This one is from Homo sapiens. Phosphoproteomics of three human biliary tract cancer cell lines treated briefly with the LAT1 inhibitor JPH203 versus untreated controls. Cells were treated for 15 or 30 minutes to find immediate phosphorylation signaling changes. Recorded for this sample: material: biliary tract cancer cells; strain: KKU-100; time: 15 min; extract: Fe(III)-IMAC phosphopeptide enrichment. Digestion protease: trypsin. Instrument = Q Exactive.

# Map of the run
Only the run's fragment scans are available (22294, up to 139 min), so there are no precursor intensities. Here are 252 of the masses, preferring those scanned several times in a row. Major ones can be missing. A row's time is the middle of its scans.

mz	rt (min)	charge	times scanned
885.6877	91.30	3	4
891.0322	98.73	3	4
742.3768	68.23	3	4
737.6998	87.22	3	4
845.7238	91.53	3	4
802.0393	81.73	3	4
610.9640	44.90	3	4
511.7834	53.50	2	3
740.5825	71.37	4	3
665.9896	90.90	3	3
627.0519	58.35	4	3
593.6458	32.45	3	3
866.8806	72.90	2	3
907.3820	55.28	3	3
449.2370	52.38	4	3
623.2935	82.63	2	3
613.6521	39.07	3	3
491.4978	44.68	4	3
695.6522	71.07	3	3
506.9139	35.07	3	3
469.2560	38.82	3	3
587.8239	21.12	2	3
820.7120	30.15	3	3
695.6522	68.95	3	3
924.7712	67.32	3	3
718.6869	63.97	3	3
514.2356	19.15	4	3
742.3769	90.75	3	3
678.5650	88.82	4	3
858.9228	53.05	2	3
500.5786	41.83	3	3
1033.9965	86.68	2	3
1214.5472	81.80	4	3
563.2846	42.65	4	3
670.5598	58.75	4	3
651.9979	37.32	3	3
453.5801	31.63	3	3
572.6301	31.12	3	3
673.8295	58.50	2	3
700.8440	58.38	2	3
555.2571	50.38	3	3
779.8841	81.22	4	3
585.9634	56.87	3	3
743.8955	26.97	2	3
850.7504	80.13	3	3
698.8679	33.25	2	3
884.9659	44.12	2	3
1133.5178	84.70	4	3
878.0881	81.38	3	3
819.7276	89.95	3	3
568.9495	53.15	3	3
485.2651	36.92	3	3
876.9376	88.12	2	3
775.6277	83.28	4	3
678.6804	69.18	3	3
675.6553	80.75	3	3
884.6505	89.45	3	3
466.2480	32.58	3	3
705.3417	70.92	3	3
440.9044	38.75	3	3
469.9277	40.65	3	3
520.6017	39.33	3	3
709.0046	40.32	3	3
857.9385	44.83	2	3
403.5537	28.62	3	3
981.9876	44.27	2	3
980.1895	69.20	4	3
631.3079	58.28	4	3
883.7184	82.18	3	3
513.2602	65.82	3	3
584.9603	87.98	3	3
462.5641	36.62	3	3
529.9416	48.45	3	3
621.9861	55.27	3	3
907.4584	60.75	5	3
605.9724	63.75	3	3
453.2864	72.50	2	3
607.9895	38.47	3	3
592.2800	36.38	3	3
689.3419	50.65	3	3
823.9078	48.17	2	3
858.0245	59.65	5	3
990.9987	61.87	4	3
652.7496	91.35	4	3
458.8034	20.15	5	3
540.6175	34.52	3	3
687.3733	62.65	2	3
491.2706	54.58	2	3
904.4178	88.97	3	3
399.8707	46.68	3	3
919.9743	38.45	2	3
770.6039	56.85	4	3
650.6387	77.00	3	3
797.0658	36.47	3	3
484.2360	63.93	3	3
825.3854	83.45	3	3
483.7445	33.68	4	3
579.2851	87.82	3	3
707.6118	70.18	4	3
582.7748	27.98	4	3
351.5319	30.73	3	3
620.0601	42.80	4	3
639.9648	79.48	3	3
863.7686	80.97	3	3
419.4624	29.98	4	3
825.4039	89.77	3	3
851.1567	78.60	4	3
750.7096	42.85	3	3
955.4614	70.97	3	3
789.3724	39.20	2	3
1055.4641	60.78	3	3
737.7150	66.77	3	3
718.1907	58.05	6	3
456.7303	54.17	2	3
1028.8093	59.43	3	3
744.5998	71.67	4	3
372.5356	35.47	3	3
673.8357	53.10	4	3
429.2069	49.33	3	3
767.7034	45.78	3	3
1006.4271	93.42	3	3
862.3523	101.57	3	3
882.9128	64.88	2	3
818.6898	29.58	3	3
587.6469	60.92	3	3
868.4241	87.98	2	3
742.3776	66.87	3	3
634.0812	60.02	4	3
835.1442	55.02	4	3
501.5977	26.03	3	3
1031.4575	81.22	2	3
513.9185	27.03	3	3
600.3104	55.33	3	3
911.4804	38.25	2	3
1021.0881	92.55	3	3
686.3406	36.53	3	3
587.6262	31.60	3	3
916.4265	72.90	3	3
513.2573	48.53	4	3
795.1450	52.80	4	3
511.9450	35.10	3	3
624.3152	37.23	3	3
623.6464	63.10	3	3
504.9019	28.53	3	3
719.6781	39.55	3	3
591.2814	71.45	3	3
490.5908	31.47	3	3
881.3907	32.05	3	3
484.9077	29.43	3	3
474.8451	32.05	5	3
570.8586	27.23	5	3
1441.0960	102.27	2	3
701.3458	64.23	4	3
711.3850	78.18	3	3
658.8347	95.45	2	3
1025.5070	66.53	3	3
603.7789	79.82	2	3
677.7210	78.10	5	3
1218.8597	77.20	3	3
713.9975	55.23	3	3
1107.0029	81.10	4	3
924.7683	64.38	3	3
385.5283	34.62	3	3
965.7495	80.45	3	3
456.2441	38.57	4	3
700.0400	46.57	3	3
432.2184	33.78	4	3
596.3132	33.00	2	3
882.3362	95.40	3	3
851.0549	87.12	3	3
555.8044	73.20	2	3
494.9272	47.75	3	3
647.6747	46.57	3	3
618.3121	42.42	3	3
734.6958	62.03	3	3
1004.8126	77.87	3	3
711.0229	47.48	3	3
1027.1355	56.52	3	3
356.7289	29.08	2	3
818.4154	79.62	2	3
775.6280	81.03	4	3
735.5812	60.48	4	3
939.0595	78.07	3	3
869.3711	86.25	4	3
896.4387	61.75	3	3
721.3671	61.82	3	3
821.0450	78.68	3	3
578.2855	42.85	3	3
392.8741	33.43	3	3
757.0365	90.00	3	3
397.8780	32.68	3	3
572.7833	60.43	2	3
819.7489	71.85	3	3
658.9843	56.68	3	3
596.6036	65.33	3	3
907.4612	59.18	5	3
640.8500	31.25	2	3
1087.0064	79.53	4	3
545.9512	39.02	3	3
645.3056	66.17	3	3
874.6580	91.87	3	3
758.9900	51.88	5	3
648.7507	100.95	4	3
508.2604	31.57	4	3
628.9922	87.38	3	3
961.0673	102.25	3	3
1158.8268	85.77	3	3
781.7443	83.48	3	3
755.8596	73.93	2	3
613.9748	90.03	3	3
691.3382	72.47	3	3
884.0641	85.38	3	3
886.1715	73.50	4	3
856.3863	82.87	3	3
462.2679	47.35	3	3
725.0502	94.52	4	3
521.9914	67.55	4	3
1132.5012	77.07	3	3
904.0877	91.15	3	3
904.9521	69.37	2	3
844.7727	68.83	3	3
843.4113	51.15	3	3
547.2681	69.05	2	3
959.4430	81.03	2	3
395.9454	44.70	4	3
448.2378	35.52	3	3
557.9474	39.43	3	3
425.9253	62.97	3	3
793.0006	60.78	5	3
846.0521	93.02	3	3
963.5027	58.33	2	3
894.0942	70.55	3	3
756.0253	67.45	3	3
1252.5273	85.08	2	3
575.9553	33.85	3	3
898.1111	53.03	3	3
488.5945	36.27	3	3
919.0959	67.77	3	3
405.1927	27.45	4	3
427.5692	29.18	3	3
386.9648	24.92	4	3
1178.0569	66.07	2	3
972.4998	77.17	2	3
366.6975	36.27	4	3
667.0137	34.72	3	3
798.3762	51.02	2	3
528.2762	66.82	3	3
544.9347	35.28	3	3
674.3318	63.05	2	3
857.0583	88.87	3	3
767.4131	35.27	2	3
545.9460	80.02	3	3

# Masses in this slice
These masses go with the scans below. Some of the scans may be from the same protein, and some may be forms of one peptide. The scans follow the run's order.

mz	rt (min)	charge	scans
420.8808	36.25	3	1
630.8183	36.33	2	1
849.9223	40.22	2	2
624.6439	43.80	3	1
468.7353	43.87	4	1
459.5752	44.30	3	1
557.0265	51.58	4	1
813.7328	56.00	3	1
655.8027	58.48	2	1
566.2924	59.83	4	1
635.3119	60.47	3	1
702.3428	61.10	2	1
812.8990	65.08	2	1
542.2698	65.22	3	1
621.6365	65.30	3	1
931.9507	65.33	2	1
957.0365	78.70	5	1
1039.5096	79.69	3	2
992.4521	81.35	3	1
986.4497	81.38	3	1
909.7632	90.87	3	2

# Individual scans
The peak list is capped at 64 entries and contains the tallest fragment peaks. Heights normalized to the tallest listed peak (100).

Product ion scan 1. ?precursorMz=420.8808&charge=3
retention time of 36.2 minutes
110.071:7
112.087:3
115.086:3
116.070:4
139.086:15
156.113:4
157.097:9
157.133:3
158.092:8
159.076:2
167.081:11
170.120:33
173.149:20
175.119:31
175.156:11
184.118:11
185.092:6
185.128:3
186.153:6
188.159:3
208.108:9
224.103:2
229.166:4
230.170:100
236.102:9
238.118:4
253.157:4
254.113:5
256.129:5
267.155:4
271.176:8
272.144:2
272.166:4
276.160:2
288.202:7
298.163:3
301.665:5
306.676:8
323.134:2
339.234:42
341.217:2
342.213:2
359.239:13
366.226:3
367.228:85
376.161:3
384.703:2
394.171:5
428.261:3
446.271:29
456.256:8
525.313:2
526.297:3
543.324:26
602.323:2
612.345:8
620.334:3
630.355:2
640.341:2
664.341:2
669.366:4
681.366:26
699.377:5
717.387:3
Fragment assignments: 110.07: Imm-H | 112.09: Imm-R-NH3 | 157.10: internal PS-CO | 157.13: internal AL-CO | 158.09: y1-NH3 | 159.08: internal SA | 167.08: internal PS-H2O | 175.12: y1 | 184.12: b1^2+ | 185.09: internal PS | 185.13: internal AL | 230.17: whole tag | 238.12: internal PSA-H2O | 256.13: internal PSA | 267.16: b3-H2O^2+ | 271.18: y2-NH3 | 272.17: y5^2+ | 276.16: b3^2+ | 288.20: y2 | 306.68: y6-H3PO4^2+ | 339.23: a1 | 342.21: y3-NH3 | 359.24: y3 | 367.23: b1 | 428.26: y4-H2O | 446.27: y4 | 525.31: y5-H2O | 526.30: y5-NH3 | 543.32: y5 | 612.35: y6-H3PO4 | 620.33: b4-H3PO4 | 699.38: y7-H3PO4 | 717.39: b5-H3PO4
ID: (+229.16)-HPSS(+79.97)PSALR, favoured; (+229.16)-HPS(+79.97)SPSALR, outside chance
From: Vinexin (SORBS3, O60504)

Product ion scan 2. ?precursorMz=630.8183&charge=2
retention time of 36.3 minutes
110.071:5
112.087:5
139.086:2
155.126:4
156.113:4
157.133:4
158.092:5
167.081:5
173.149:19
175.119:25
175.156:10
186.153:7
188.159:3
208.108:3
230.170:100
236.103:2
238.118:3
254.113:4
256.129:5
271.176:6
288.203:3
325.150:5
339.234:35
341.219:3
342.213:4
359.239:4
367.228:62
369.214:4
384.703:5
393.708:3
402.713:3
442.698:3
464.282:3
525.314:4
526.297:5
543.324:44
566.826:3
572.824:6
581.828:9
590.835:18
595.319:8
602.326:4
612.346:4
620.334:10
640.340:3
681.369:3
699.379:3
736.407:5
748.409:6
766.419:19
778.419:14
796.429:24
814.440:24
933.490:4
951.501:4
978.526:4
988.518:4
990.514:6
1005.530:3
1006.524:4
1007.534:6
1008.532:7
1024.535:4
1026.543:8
Fragment assignments: 110.07: Imm-H | 112.09: Imm-R-NH3 | 158.09: y1-NH3 | 175.12: y1 | 230.17: whole tag | 238.12: internal PSA-H2O | 256.13: internal PSA | 271.18: y2-NH3 | 288.20: y2 | 339.23: a1 | 342.21: y3-NH3 | 359.24: y3 | 367.23: b1 | 369.21: internal PSAL | 402.71: b6-H3PO4^2+ | 442.70: b6-H2O^2+ | 464.28: b2 | 525.31: y5-H2O | 526.30: y5-NH3 | 543.32: y5 | 581.83: precursor-H3PO4^2+ | 612.35: y6-H3PO4 | 620.33: b4-H3PO4 | 699.38: y7-H3PO4 | 796.43: y8-H3PO4
ID: (+229.16)-HPSS(+79.97)PSALR, probable
From: Vinexin (SORBS3, O60504)

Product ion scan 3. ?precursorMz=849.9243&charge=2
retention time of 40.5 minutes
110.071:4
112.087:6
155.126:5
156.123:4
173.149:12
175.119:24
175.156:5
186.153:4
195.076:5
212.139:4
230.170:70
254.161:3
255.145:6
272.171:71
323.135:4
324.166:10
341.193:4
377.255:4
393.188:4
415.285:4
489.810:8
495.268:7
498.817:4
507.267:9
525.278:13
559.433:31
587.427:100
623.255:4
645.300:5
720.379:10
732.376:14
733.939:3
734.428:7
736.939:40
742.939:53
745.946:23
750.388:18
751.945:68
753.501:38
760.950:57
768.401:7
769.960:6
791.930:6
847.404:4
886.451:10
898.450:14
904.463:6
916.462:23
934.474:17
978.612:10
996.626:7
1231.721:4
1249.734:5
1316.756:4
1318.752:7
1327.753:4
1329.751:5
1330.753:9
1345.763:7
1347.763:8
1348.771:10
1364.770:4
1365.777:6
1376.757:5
Fragment assignments: 112.09: Imm-R-NH3 | 175.12: y1 | 230.17: whole tag | 254.16: y2-H2O | 255.15: y2-NH3 | 272.17: y2 | 341.19: y3-H3PO4 | 489.81: b5-H3PO4^2+ | 525.28: y5-H3PO4 | 559.43: a1 | 587.43: b1 | 623.26: y5 | 750.39: y7-H3PO4 | 753.50: b3-H3PO4 | 978.61: b5-H3PO4
ID: (+229.16)-K(+229.16)PS(+79.97)PQPSS(+79.97)PR, secure
From: Cyclin-K (CCNK, O75909)

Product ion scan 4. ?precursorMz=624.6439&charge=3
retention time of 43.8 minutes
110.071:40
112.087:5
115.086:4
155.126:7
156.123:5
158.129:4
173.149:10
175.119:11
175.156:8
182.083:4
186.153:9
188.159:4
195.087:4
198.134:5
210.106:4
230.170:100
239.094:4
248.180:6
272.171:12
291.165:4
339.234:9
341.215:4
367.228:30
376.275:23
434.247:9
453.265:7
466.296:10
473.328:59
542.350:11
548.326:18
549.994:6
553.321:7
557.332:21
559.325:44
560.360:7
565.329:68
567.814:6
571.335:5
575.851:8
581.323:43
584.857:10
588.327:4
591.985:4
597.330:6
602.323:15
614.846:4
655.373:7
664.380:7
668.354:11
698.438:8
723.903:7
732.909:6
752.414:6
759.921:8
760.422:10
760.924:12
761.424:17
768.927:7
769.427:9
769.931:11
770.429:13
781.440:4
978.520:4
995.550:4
Fragment assignments: 110.07: Imm-H | 112.09: Imm-R-NH3 | 230.17: whole tag | 291.17: b3^2+ | 339.23: a1 | 367.23: b1 | 376.28: y1 | 466.30: b2 | 473.33: y2 | 542.35: y3-H3PO4 | 567.81: b8-H3PO4^2+ | 581.32: b3 | 591.99: precursor-H3PO4^3+ | 668.35: b4 | 781.44: b5 | 978.52: b7-H3PO4
ID: (+229.16)-HVDSLS(+79.97)QRS(+79.97)PK(+229.16), secure
From: Septin-9 (SEPTIN9, Q9UHD8)

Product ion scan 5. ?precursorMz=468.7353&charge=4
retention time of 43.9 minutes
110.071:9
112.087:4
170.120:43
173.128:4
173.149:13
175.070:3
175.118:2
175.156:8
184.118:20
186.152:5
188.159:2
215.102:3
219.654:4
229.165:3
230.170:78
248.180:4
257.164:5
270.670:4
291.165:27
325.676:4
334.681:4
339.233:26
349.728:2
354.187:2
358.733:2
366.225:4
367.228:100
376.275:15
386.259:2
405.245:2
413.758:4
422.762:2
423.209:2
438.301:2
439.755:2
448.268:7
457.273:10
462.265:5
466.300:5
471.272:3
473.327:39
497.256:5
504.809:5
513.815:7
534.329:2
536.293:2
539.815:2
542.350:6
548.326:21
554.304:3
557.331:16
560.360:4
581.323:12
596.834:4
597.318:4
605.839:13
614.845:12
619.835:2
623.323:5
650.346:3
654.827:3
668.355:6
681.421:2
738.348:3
Same neutral mass as scan 4, at another charge and at about the same time. The peaks in common include that scan's b1, b2, b3, b3^2+, b4, y1 and y2.
Fragment assignments: 110.07: Imm-H | 112.09: Imm-R-NH3 | 184.12: b1^2+ | 215.10: internal VD | 230.17: whole tag | 291.17: b3^2+ | 325.68: b4-H2O^2+ | 334.68: b4^2+ | 339.23: a1 | 349.73: y4-H3PO4^2+ | 367.23: b1 | 376.28: y1 | 413.76: y5-H3PO4^2+ | 438.30: a2 | 466.30: b2 | 473.33: y2 | 497.26: y6-H3PO4^2+ | 542.35: y3-H3PO4 | 581.32: b3 | 597.32: y8-H3PO4^2+ | 650.35: b4-H2O | 654.83: y9-H3PO4^2+ | 668.36: b4
ID: (+229.16)-HVDSLS(+79.97)QRS(+79.97)PK(+229.16), uncertain; (+229.16)-HVDS(+79.97)LS(+79.97)QRSPK(+229.16), outside chance; (+229.16)-HVDS(+79.97)LSQRS(+79.97)PK(+229.16), outside chance
From: Septin-9 (SEPTIN9, Q9UHD8)

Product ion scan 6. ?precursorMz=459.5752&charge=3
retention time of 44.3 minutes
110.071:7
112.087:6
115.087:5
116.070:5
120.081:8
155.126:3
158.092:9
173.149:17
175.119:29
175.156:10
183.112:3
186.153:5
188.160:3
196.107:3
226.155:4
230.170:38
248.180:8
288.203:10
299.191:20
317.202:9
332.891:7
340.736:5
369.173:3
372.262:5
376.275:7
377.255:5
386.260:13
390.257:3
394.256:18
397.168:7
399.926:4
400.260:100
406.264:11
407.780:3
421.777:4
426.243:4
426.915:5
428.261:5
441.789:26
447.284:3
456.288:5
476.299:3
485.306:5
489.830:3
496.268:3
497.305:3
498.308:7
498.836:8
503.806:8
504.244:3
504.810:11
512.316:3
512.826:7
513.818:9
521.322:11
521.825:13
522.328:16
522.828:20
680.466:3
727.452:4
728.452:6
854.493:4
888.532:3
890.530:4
Fragment assignments: 112.09: Imm-R-NH3 | 158.09: y1-NH3 | 175.12: y1 | 230.17: whole tag | 288.20: y2 | 369.17: a1 | 377.26: b3-H3PO4^2+ | 397.17: b1 | 426.24: b3^2+ | 426.92: precursor-H3PO4^3+ | 428.26: y4-H3PO4 | 441.79: y6-H3PO4^2+ | 496.27: b5-H3PO4^2+
ID: (+229.16)-S(+79.97)PK(+229.16)AS(+79.97)LR, secure
From: Septin-9 (SEPTIN9, Q9UHD8)

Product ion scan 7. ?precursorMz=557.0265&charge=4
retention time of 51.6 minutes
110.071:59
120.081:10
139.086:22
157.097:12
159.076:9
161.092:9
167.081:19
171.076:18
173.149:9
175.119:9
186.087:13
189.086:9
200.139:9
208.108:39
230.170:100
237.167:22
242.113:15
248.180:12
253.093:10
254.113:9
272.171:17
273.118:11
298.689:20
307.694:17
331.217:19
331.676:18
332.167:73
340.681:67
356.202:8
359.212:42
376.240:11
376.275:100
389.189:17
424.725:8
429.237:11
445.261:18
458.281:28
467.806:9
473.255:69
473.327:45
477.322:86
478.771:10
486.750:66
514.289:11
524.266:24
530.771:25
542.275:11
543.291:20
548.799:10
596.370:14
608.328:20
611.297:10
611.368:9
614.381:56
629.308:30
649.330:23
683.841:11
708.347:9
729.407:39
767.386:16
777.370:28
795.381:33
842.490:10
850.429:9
Fragment assignments: 110.07: Imm-H | 159.08: internal SA | 161.09: internal TS-CO | 171.08: internal TS-H2O | 186.09: internal AN | 189.09: internal TS | 230.17: whole tag | 253.09: internal DH | 273.12: internal SAN | 298.69: y3-H2O^2+ | 307.69: y3^2+ | 331.22: a1 | 356.20: y4-H2O^2+ | 359.21: b1 | 376.28: y1 | 445.26: a2 | 473.26: b2 | 477.32: y2 | 478.77: y6^2+ | 514.29: y7^2+ | 542.28: b3-H2O | 548.80: y8-H2O^2+ | 596.37: y3-H2O | 608.33: y9^2+ | 614.38: y3 | 629.31: b4-H3PO4 | 729.41: y4 | 842.49: y5
ID: (+229.16)-ENSS(+79.97)PSVTSANLDHTK(+229.16), uncertain; (+229.16)-ENS(+79.97)SPSVTSANLDHTK(+229.16), outside chance
From: Cyclin-K (CCNK, O75909)

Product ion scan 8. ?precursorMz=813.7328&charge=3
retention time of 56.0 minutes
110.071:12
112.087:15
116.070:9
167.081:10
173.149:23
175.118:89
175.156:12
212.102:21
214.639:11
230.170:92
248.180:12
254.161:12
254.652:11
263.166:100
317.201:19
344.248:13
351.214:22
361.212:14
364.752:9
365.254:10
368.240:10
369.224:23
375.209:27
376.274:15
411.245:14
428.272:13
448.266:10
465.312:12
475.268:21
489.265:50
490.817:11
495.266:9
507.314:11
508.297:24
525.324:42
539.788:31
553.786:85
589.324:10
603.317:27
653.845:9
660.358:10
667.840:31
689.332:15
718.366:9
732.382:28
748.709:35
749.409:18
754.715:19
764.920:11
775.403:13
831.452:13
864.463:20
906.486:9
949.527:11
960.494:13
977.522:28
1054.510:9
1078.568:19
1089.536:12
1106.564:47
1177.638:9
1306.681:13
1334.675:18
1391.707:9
Fragment assignments: 112.09: Imm-R-NH3 | 175.12: y1 | 212.10: internal PN | 214.64: y3^2+ | 230.17: whole tag | 254.16: internal PR | 254.65: y4-NH3^2+ | 263.17: y4^2+ | 351.21: internal PPR | 375.21: b4^2+ | 411.25: y3-NH3 | 428.27: y3 | 489.27: b6^2+ | 507.31: y4-H2O | 508.30: y4-NH3 | 525.32: y4 | 553.79: b7^2+ | 603.32: b8^2+ | 667.84: b9^2+ | 718.37: b10^2+ | 732.38: b4-NH3 | 749.41: b4 | 831.45: b5-NH3 | 906.49: y8-H3PO4 | 949.53: a6 | 960.49: b6-NH3 | 977.52: b6 | 1078.57: a7 | 1089.54: b7-NH3 | 1106.56: b7 | 1306.68: a9 | 1334.68: b9
ID: (+229.16)-RSFEVEEVETPNST(+79.97)PPRR, probable
From: Septin-9 (SEPTIN9, Q9UHD8)

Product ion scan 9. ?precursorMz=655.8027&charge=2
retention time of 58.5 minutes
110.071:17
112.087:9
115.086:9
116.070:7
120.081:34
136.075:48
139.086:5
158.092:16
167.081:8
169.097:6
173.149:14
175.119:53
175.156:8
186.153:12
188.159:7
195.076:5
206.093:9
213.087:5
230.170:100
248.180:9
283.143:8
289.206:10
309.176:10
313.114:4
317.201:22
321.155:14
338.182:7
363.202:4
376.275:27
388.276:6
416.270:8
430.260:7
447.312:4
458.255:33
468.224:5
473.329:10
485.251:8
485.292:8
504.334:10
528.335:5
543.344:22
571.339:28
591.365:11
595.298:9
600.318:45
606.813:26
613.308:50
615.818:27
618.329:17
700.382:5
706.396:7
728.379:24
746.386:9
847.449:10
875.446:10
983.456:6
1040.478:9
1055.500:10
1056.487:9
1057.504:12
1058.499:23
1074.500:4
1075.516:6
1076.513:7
Fragment assignments: 112.09: Imm-R-NH3 | 120.08: Imm-F | 136.08: Imm-Y | 158.09: y1-NH3 | 175.12: y1 | 230.17: whole tag | 289.21: a1 | 317.20: b1 | 321.16: y2-NH3 | 338.18: y2 | 388.28: a2 | 416.27: b2 | 468.22: y3-NH3 | 485.25: y3 | 485.29: b3-H3PO4 | 595.30: y4-H2O | 600.32: b4-H3PO4 | 606.81: precursor-H3PO4^2+ | 613.31: y4 | 728.38: b5-H3PO4 | 875.45: b6-H3PO4
ID: (+229.16)-SVS(+79.97)DQFYR, secure
From: Eukaryotic translation initiation factor 5 (EIF5, P55010)

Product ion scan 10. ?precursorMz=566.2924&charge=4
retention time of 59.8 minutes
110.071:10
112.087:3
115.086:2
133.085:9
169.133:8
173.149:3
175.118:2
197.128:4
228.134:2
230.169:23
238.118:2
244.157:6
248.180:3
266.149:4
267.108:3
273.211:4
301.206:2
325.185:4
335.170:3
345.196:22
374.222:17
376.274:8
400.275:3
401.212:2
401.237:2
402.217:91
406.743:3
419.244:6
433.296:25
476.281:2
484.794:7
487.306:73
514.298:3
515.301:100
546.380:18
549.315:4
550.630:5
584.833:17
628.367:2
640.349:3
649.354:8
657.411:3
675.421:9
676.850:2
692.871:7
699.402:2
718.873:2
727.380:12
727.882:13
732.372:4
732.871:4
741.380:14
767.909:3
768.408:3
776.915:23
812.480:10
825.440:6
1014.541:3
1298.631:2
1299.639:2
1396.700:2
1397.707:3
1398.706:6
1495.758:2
Fragment assignments: 110.07: Imm-H | 112.09: Imm-R-NH3 | 169.13: internal PV-CO | 197.13: internal PV | 230.17: whole tag | 267.11: internal HE | 345.20: b1 | 374.22: a2 | 376.27: y1 | 402.22: b2 | 406.74: y5^2+ | 433.30: y2 | 476.28: y6-NH3^2+ | 484.79: y6^2+ | 487.31: a3 | 515.30: b3 | 546.38: y3 | 549.32: y7^2+ | 584.83: y8^2+ | 640.35: y9-H2O^2+ | 649.35: y9^2+ | 657.41: y4-H2O | 675.42: y4 | 676.85: b11-H3PO4^2+ | 692.87: y10^2+ | 727.38: y11-H3PO4^2+ | 727.88: y11-H3PO4^2+ isotope | 776.92: y12-H3PO4^2+ | 812.48: y5 | 825.44: y13-H3PO4^2+
ID: (+229.16)-DGIPVS(+79.97)SEAERHELGK(+229.16), probable; (+229.16)-DGIPVSS(+79.97)EAERHELGK(+229.16), outside chance
From: Endoplasmic reticulum-Golgi intermediate compartment protein 3 (ERGIC3, Q9Y282)

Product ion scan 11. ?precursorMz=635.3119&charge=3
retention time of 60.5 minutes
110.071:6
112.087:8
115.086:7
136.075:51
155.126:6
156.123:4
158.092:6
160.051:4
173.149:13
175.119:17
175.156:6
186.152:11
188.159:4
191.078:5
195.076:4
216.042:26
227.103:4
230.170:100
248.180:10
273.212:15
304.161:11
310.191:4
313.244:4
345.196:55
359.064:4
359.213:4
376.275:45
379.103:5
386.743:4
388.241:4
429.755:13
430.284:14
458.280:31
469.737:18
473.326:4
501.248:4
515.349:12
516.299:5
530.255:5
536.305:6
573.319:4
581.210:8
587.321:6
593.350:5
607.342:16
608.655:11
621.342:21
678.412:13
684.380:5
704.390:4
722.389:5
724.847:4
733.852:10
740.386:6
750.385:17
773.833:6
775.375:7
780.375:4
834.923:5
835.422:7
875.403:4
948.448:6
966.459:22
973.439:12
Fragment assignments: 112.09: Imm-R-NH3 | 136.08: Imm-Y | 216.04: Imm-Y(ph) | 230.17: whole tag | 345.20: b1 | 359.06: internal DY(+79.97) | 376.28: y1 | 430.28: a2 | 458.28: b2 | 469.74: y4^2+ | 515.35: y2-NH3 | 593.35: a3 | 621.34: b3 | 678.41: y3-NH3 | 722.39: a4 | 750.39: b4 | 780.38: y9^2+ | 948.45: b6-H2O | 966.46: b6
ID: (+229.16)-DIYETDY(+79.97)YRK(+229.16), probable; (+229.16)-DIYETDYY(+79.97)RK(+229.16), outside chance
From: Insulin receptor (INSR, P06213) (or a close relative)

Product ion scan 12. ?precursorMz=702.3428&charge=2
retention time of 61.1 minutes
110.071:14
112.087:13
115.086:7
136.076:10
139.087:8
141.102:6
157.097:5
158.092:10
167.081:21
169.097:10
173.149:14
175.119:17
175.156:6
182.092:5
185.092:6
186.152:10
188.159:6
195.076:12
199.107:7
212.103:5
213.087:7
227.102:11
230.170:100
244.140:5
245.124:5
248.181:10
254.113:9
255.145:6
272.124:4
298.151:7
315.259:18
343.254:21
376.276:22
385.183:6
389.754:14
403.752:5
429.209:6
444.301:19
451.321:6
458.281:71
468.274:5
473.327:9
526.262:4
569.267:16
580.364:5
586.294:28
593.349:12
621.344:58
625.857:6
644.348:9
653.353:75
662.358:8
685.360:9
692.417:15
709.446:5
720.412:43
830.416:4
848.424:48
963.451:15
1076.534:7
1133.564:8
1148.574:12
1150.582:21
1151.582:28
Fragment assignments: 112.09: Imm-R-NH3 | 136.08: Imm-Y | 158.09: y1-NH3 | 175.12: y1 | 230.17: whole tag | 244.14: y2-H2O | 245.12: y2-NH3 | 315.26: a1 | 343.25: b1 | 458.28: b2 | 586.29: y6-H3PO4 | 593.35: a3 | 621.34: b3 | 653.35: precursor-H3PO4^2+ | 685.36: y7-H3PO4 | 692.42: a4 | 720.41: b4 | 848.42: y8-H3PO4 | 963.45: y9-H3PO4
ID: (+229.16)-LDYVPS(+79.97)SASR, uncertain; (+229.16)-LDYVPSS(+79.97)ASR, outside chance; (+229.16)-LDYVPSSAS(+79.97)R, outside chance
From: Protein FAM83H (FAM83H, Q6ZRV2)

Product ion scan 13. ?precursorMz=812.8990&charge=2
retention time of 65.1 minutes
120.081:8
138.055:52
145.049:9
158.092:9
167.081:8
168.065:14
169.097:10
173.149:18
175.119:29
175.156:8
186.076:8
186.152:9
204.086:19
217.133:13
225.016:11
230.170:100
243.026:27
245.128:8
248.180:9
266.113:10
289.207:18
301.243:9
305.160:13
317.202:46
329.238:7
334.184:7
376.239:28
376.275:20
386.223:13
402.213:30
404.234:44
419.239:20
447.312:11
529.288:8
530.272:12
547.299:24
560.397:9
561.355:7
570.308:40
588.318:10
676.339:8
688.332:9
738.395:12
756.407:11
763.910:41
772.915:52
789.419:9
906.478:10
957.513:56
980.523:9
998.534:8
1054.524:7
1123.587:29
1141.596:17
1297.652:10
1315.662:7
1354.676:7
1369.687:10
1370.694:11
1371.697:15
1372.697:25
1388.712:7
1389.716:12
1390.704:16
Fragment assignments: 120.08: Imm-F | 158.09: y1-NH3 | 169.10: internal PA | 175.12: y1 | 217.13: internal PF-CO | 230.17: whole tag | 245.13: internal PF | 289.21: a1 | 305.16: y2-NH3 | 317.20: b1 | 376.24: a2 | 386.22: b2-H2O | 402.21: y3-NH3 | 404.23: b2 | 419.24: y3 | 529.29: y4-H2O | 530.27: y4-NH3 | 547.30: y4 | 570.31: b4-H3PO4 | 676.34: y5 | 738.40: b6-H3PO4 | 763.91: precursor-H3PO4^2+ | 789.42: y6 | 957.51: y8 | 980.52: b8-H3PO4 | 1123.59: y10-H3PO4
ID: (+229.16)-SSPS(+79.97)PALEQPFR, probable
From: Synergin gamma (SYNRG, Q9UMZ2)

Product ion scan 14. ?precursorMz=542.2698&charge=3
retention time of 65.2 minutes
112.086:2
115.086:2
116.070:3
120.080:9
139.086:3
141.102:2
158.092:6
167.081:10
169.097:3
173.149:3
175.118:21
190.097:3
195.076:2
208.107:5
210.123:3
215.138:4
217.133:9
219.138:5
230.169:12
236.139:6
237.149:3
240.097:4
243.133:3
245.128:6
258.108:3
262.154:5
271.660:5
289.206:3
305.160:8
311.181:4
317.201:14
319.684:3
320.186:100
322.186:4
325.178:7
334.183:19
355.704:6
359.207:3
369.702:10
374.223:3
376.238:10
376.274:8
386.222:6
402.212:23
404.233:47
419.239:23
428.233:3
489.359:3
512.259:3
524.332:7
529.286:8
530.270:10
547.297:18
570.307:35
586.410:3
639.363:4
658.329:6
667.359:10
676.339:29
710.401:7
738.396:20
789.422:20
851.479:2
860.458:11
The same neutral mass as scan 13, in a different charge state and at about the same time. Shared peaks include scan 13's b1, b2, y1, y3, y4, y5 and y6.
Fragment assignments: 112.09: Imm-R-NH3 | 120.08: Imm-F | 141.10: internal PA-CO | 158.09: y1-NH3 | 169.10: internal PA | 175.12: y1 | 210.12: y3^2+ | 215.14: internal LE-CO | 217.13: internal PF-CO | 230.17: whole tag | 240.10: internal EQ-H2O | 243.13: internal LE | 245.13: internal PF | 258.11: internal EQ | 289.21: a1 | 305.16: y2-NH3 | 317.20: b1 | 322.19: y2 | 376.24: a2 | 386.22: b2-H2O | 402.21: y3-NH3 | 404.23: b2 | 419.24: y3 | 529.29: y4-H2O | 530.27: y4-NH3 | 547.30: y4 | 570.31: b4-H3PO4 | 658.33: y5-H2O | 667.36: b5-H3PO4 | 676.34: y5 | 738.40: b6-H3PO4 | 789.42: y6 | 851.48: b7-H3PO4 | 860.46: y7
ID: (+229.16)-SSPS(+79.97)PALEQPFR, secure
From: Synergin gamma (SYNRG, Q9UMZ2)

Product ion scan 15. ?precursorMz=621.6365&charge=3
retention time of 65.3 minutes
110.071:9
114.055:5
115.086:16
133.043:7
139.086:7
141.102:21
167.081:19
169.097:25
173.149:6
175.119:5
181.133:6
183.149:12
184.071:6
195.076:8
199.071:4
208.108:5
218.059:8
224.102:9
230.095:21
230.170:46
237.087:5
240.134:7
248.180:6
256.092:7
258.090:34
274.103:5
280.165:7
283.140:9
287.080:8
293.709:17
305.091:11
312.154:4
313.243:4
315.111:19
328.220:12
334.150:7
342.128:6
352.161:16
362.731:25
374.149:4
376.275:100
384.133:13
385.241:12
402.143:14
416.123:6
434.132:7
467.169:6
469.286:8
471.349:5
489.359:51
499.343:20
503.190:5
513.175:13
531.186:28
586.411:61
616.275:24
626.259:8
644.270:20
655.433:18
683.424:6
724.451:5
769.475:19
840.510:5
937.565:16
Fragment assignments: 114.06: b1 | 133.04: Imm-C(cam) | 167.08: b2-H2O | 230.17: whole tag | 256.09: internal GSE-H2O | 274.10: internal GSE | 283.14: internal PAN | 287.08: internal C(+57.02)GS-H2O | 293.71: y3^2+ | 305.09: internal C(+57.02)GS | 315.11: internal PC(+57.02)G | 328.22: y4-H3PO4^2+ | 376.28: y1 | 385.24: y5-H3PO4^2+ | 402.14: internal PC(+57.02)GS | 434.13: internal C(+57.02)GSE | 469.29: y7-H3PO4^2+ | 471.35: y2-H2O | 489.36: y2 | 531.19: internal PC(+57.02)GSE | 586.41: y3 | 644.27: internal PC(+57.02)GSEL | 655.43: y4-H3PO4 | 769.48: y5-H3PO4 | 840.51: y6-H3PO4 | 937.57: y7-H3PO4
ID: (+42.01)-AAPC(+57.02)GSELPANS(+79.97)PLK(+229.16), secure
From: Myb/SANT-like DNA-binding domain-containing protein 2 (MSANTD2, Q6P1R3)

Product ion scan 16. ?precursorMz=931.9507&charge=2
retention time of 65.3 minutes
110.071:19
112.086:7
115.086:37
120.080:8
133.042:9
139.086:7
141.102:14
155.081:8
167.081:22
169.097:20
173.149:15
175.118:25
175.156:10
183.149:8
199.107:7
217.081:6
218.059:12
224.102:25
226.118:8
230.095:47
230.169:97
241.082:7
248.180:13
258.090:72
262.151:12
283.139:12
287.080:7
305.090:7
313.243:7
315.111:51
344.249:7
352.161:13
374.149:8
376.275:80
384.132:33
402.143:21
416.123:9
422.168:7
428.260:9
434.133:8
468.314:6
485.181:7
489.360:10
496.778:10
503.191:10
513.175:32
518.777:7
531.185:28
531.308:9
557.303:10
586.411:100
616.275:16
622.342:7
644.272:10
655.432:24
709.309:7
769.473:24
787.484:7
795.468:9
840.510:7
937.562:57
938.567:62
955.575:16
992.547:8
Same neutral mass as scan 15, in a different charge state and at about the same time. Shared peaks include that scan's y1, y2 and y3.
Fragment assignments: 133.04: Imm-C(cam) | 167.08: b2-H2O | 230.17: whole tag | 283.14: internal PAN | 287.08: internal C(+57.02)GS-H2O | 305.09: internal C(+57.02)GS | 315.11: internal PC(+57.02)G | 376.28: y1 | 402.14: internal PC(+57.02)GS | 434.13: internal C(+57.02)GSE | 489.36: y2 | 531.19: internal PC(+57.02)GSE | 586.41: y3 | 644.27: internal PC(+57.02)GSEL | 655.43: y4-H3PO4 | 769.47: y5-H3PO4 | 840.51: y6-H3PO4 | 937.56: y7-H3PO4 | 938.57: y7-H3PO4 isotope
ID: (+42.01)-AAPC(+57.02)GSELPANS(+79.97)PLK(+229.16), secure
From: Myb/SANT-like DNA-binding domain-containing protein 2 (MSANTD2, Q6P1R3)

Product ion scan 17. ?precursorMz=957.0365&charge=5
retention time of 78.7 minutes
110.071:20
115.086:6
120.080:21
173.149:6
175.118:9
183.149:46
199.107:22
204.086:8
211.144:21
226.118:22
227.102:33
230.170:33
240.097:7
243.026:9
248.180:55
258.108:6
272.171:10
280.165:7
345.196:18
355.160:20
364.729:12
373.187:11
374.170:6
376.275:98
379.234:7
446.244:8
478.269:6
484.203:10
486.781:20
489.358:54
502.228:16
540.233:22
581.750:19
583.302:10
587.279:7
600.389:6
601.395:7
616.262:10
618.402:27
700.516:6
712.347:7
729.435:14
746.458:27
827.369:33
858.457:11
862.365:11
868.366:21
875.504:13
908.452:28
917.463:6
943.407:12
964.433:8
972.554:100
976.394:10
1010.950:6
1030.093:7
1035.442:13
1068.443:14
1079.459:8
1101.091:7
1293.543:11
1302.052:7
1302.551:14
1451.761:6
Fragment assignments: no ion series assigned
ID: unassigned

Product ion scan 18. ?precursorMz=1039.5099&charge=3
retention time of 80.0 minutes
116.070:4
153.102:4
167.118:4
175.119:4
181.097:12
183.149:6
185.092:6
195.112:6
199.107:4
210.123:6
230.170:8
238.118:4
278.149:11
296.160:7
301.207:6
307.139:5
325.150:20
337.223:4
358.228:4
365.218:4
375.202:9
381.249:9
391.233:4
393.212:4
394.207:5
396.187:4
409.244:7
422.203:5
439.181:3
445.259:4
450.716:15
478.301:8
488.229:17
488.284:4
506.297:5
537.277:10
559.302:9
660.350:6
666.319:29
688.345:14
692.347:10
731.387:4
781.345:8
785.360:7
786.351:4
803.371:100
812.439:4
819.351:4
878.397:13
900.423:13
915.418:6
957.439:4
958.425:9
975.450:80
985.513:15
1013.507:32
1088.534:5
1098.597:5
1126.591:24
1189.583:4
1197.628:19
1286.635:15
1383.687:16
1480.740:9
Fragment assignments: no ion series assigned
ID: unassigned

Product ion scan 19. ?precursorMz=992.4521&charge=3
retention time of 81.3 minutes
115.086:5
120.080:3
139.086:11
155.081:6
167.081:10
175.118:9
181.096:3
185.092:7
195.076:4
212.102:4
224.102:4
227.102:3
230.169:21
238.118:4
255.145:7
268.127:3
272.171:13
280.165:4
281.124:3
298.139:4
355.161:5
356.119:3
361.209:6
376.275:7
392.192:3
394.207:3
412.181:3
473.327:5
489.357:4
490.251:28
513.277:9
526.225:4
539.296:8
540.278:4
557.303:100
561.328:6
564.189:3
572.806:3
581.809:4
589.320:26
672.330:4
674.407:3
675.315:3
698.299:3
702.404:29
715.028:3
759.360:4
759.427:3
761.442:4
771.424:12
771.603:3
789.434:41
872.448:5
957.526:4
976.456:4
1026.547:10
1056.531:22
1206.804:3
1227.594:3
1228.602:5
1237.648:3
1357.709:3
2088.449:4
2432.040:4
Fragment assignments: 167.08: internal PS-H2O | 175.12: y1 | 185.09: internal PS | 212.10: internal NP | 230.17: whole tag | 255.15: y2-NH3 | 272.17: y2 | 361.21: b1 | 490.25: b2 | 539.30: y5-H2O | 540.28: y5-NH3 | 557.30: y5 | 561.33: a3 | 589.32: b3 | 672.33: y6 | 674.41: a4 | 702.40: b4 | 759.36: y7 | 771.42: b5-H3PO4 | 872.45: y8 | 1056.53: y10 | 1227.59: y12 | 1228.60: y12 isotope
ID: (+229.16)-MEVLS(+79.97)PAS(+79.97)P(+15.99)GGLSDGNPSLSDPSTPR selected as M+2, probable; (+229.16)-MEVLS(+79.97)P(+15.99)AS(+79.97)PGGLSDGNPSLSDPSTPR selected as M+2, outside chance
From: Myb/SANT-like DNA-binding domain-containing protein 2 (MSANTD2, Q6P1R3)

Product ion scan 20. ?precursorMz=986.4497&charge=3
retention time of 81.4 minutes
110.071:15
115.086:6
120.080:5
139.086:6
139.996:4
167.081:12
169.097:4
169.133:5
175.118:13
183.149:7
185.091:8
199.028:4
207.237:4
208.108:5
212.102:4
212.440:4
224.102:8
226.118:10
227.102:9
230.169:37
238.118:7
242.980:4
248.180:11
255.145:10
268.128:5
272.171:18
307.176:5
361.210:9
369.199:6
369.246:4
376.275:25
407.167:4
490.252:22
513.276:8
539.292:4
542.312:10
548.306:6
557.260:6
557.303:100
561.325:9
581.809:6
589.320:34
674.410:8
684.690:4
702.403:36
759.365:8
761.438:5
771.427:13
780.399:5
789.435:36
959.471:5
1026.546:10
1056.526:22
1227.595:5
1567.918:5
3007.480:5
Fragment assignments: 167.08: internal SP-H2O | 169.10: internal PA | 175.12: y1 | 185.09: internal SP | 212.10: internal NP | 230.17: whole tag | 255.15: y2-NH3 | 272.17: y2 | 361.21: b1 | 490.25: b2 | 539.29: y5-H2O | 557.30: y5 | 561.33: a3 | 589.32: b3 | 674.41: a4 | 702.40: b4 | 759.37: y7 | 761.44: a5 | 771.43: b5-H2O | 789.44: b5 | 959.47: y9 | 1026.55: b8-H3PO4 | 1056.53: y10 | 1227.60: y12
ID: (+229.16)-MEVLSPAS(+79.97)PGGLS(+79.97)DGNPSLSDPSTPR, secure
From: Myb/SANT-like DNA-binding domain-containing protein 2 (MSANTD2, Q6P1R3)

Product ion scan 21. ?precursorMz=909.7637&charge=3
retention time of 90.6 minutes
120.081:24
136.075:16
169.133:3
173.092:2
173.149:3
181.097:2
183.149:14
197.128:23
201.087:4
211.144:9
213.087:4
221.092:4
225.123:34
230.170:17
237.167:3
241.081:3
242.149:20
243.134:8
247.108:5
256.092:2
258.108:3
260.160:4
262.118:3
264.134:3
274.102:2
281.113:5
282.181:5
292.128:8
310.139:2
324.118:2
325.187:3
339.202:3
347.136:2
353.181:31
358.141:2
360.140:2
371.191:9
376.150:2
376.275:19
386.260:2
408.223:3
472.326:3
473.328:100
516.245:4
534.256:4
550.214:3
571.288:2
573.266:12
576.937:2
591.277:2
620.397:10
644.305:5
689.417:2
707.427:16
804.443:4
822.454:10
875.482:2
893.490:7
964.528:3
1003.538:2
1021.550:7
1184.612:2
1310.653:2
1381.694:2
Fragment assignments: no ion series assigned
ID: no peptide assigned

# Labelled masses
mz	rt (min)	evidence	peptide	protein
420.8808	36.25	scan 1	(+229.16)-HPSS(+79.97)PSALR (site uncertain)	SORBS3
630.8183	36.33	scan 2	(+229.16)-HPSS(+79.97)PSALR	SORBS3
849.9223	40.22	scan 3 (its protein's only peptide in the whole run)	(+229.16)-K(+229.16)PS(+79.97)PQPSS(+79.97)PR	CCNK (rests on one peptide)
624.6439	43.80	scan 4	(+229.16)-HVDSLS(+79.97)QRS(+79.97)PK(+229.16)	SEPTIN9
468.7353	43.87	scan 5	(+229.16)-HVDSLS(+79.97)QRS(+79.97)PK(+229.16) (site uncertain)	SEPTIN9
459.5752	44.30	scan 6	(+229.16)-S(+79.97)PK(+229.16)AS(+79.97)LR	SEPTIN9
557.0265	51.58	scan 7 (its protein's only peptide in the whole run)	(+229.16)-ENSS(+79.97)PSVTSANLDHTK(+229.16) (site uncertain)	CCNK (rests on one peptide)
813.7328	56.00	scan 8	(+229.16)-RSFEVEEVETPNST(+79.97)PPRR	SEPTIN9
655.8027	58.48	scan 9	(+229.16)-SVS(+79.97)DQFYR	EIF5
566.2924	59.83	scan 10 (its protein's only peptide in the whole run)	(+229.16)-DGIPVS(+79.97)SEAERHELGK(+229.16) (site uncertain)	ERGIC3 (rests on one peptide)
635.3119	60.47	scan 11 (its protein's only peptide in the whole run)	(+229.16)-DIYETDY(+79.97)YRK(+229.16) (site uncertain)	INSR (or a close relative) (rests on one peptide)
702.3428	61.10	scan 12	(+229.16)-LDYVPS(+79.97)SASR (site uncertain)	FAM83H
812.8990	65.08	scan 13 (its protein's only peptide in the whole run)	(+229.16)-SSPS(+79.97)PALEQPFR	SYNRG (rests on one peptide)
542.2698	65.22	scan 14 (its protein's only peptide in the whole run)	(+229.16)-SSPS(+79.97)PALEQPFR	SYNRG (rests on one peptide)
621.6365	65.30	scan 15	(+42.01)-AAPC(+57.02)GSELPANS(+79.97)PLK(+229.16)	MSANTD2
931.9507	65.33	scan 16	(+42.01)-AAPC(+57.02)GSELPANS(+79.97)PLK(+229.16)	MSANTD2
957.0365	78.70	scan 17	unlabelled	-
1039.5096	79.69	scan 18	unlabelled	-
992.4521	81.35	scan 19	(+229.16)-MEVLS(+79.97)PAS(+79.97)P(+15.99)GGLSDGNPSLSDPSTPR selected as M+2 (site uncertain)	MSANTD2
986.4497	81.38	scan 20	(+229.16)-MEVLSPAS(+79.97)PGGLS(+79.97)DGNPSLSDPSTPR	MSANTD2
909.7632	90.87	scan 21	unlabelled	-

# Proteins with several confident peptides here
- Scans 3 and 7: 2 peptides of Cyclin-K (CCNK, O75909). These scans cover residues 6-21 and 322-331 of its 580 residues.
- Scans 4, 5, 6 and 8: 3 peptides of Septin-9 (SEPTIN9, Q9UHD8). These scans cover residues 29-46 and 77-91 of its 586 residues.
- Scans 15, 16, 19 and 20: 2 peptides of Myb/SANT-like DNA-binding domain-containing protein 2 (MSANTD2, Q6P1R3). These scans cover residues 2-16 and 20-45 of its 559 residues.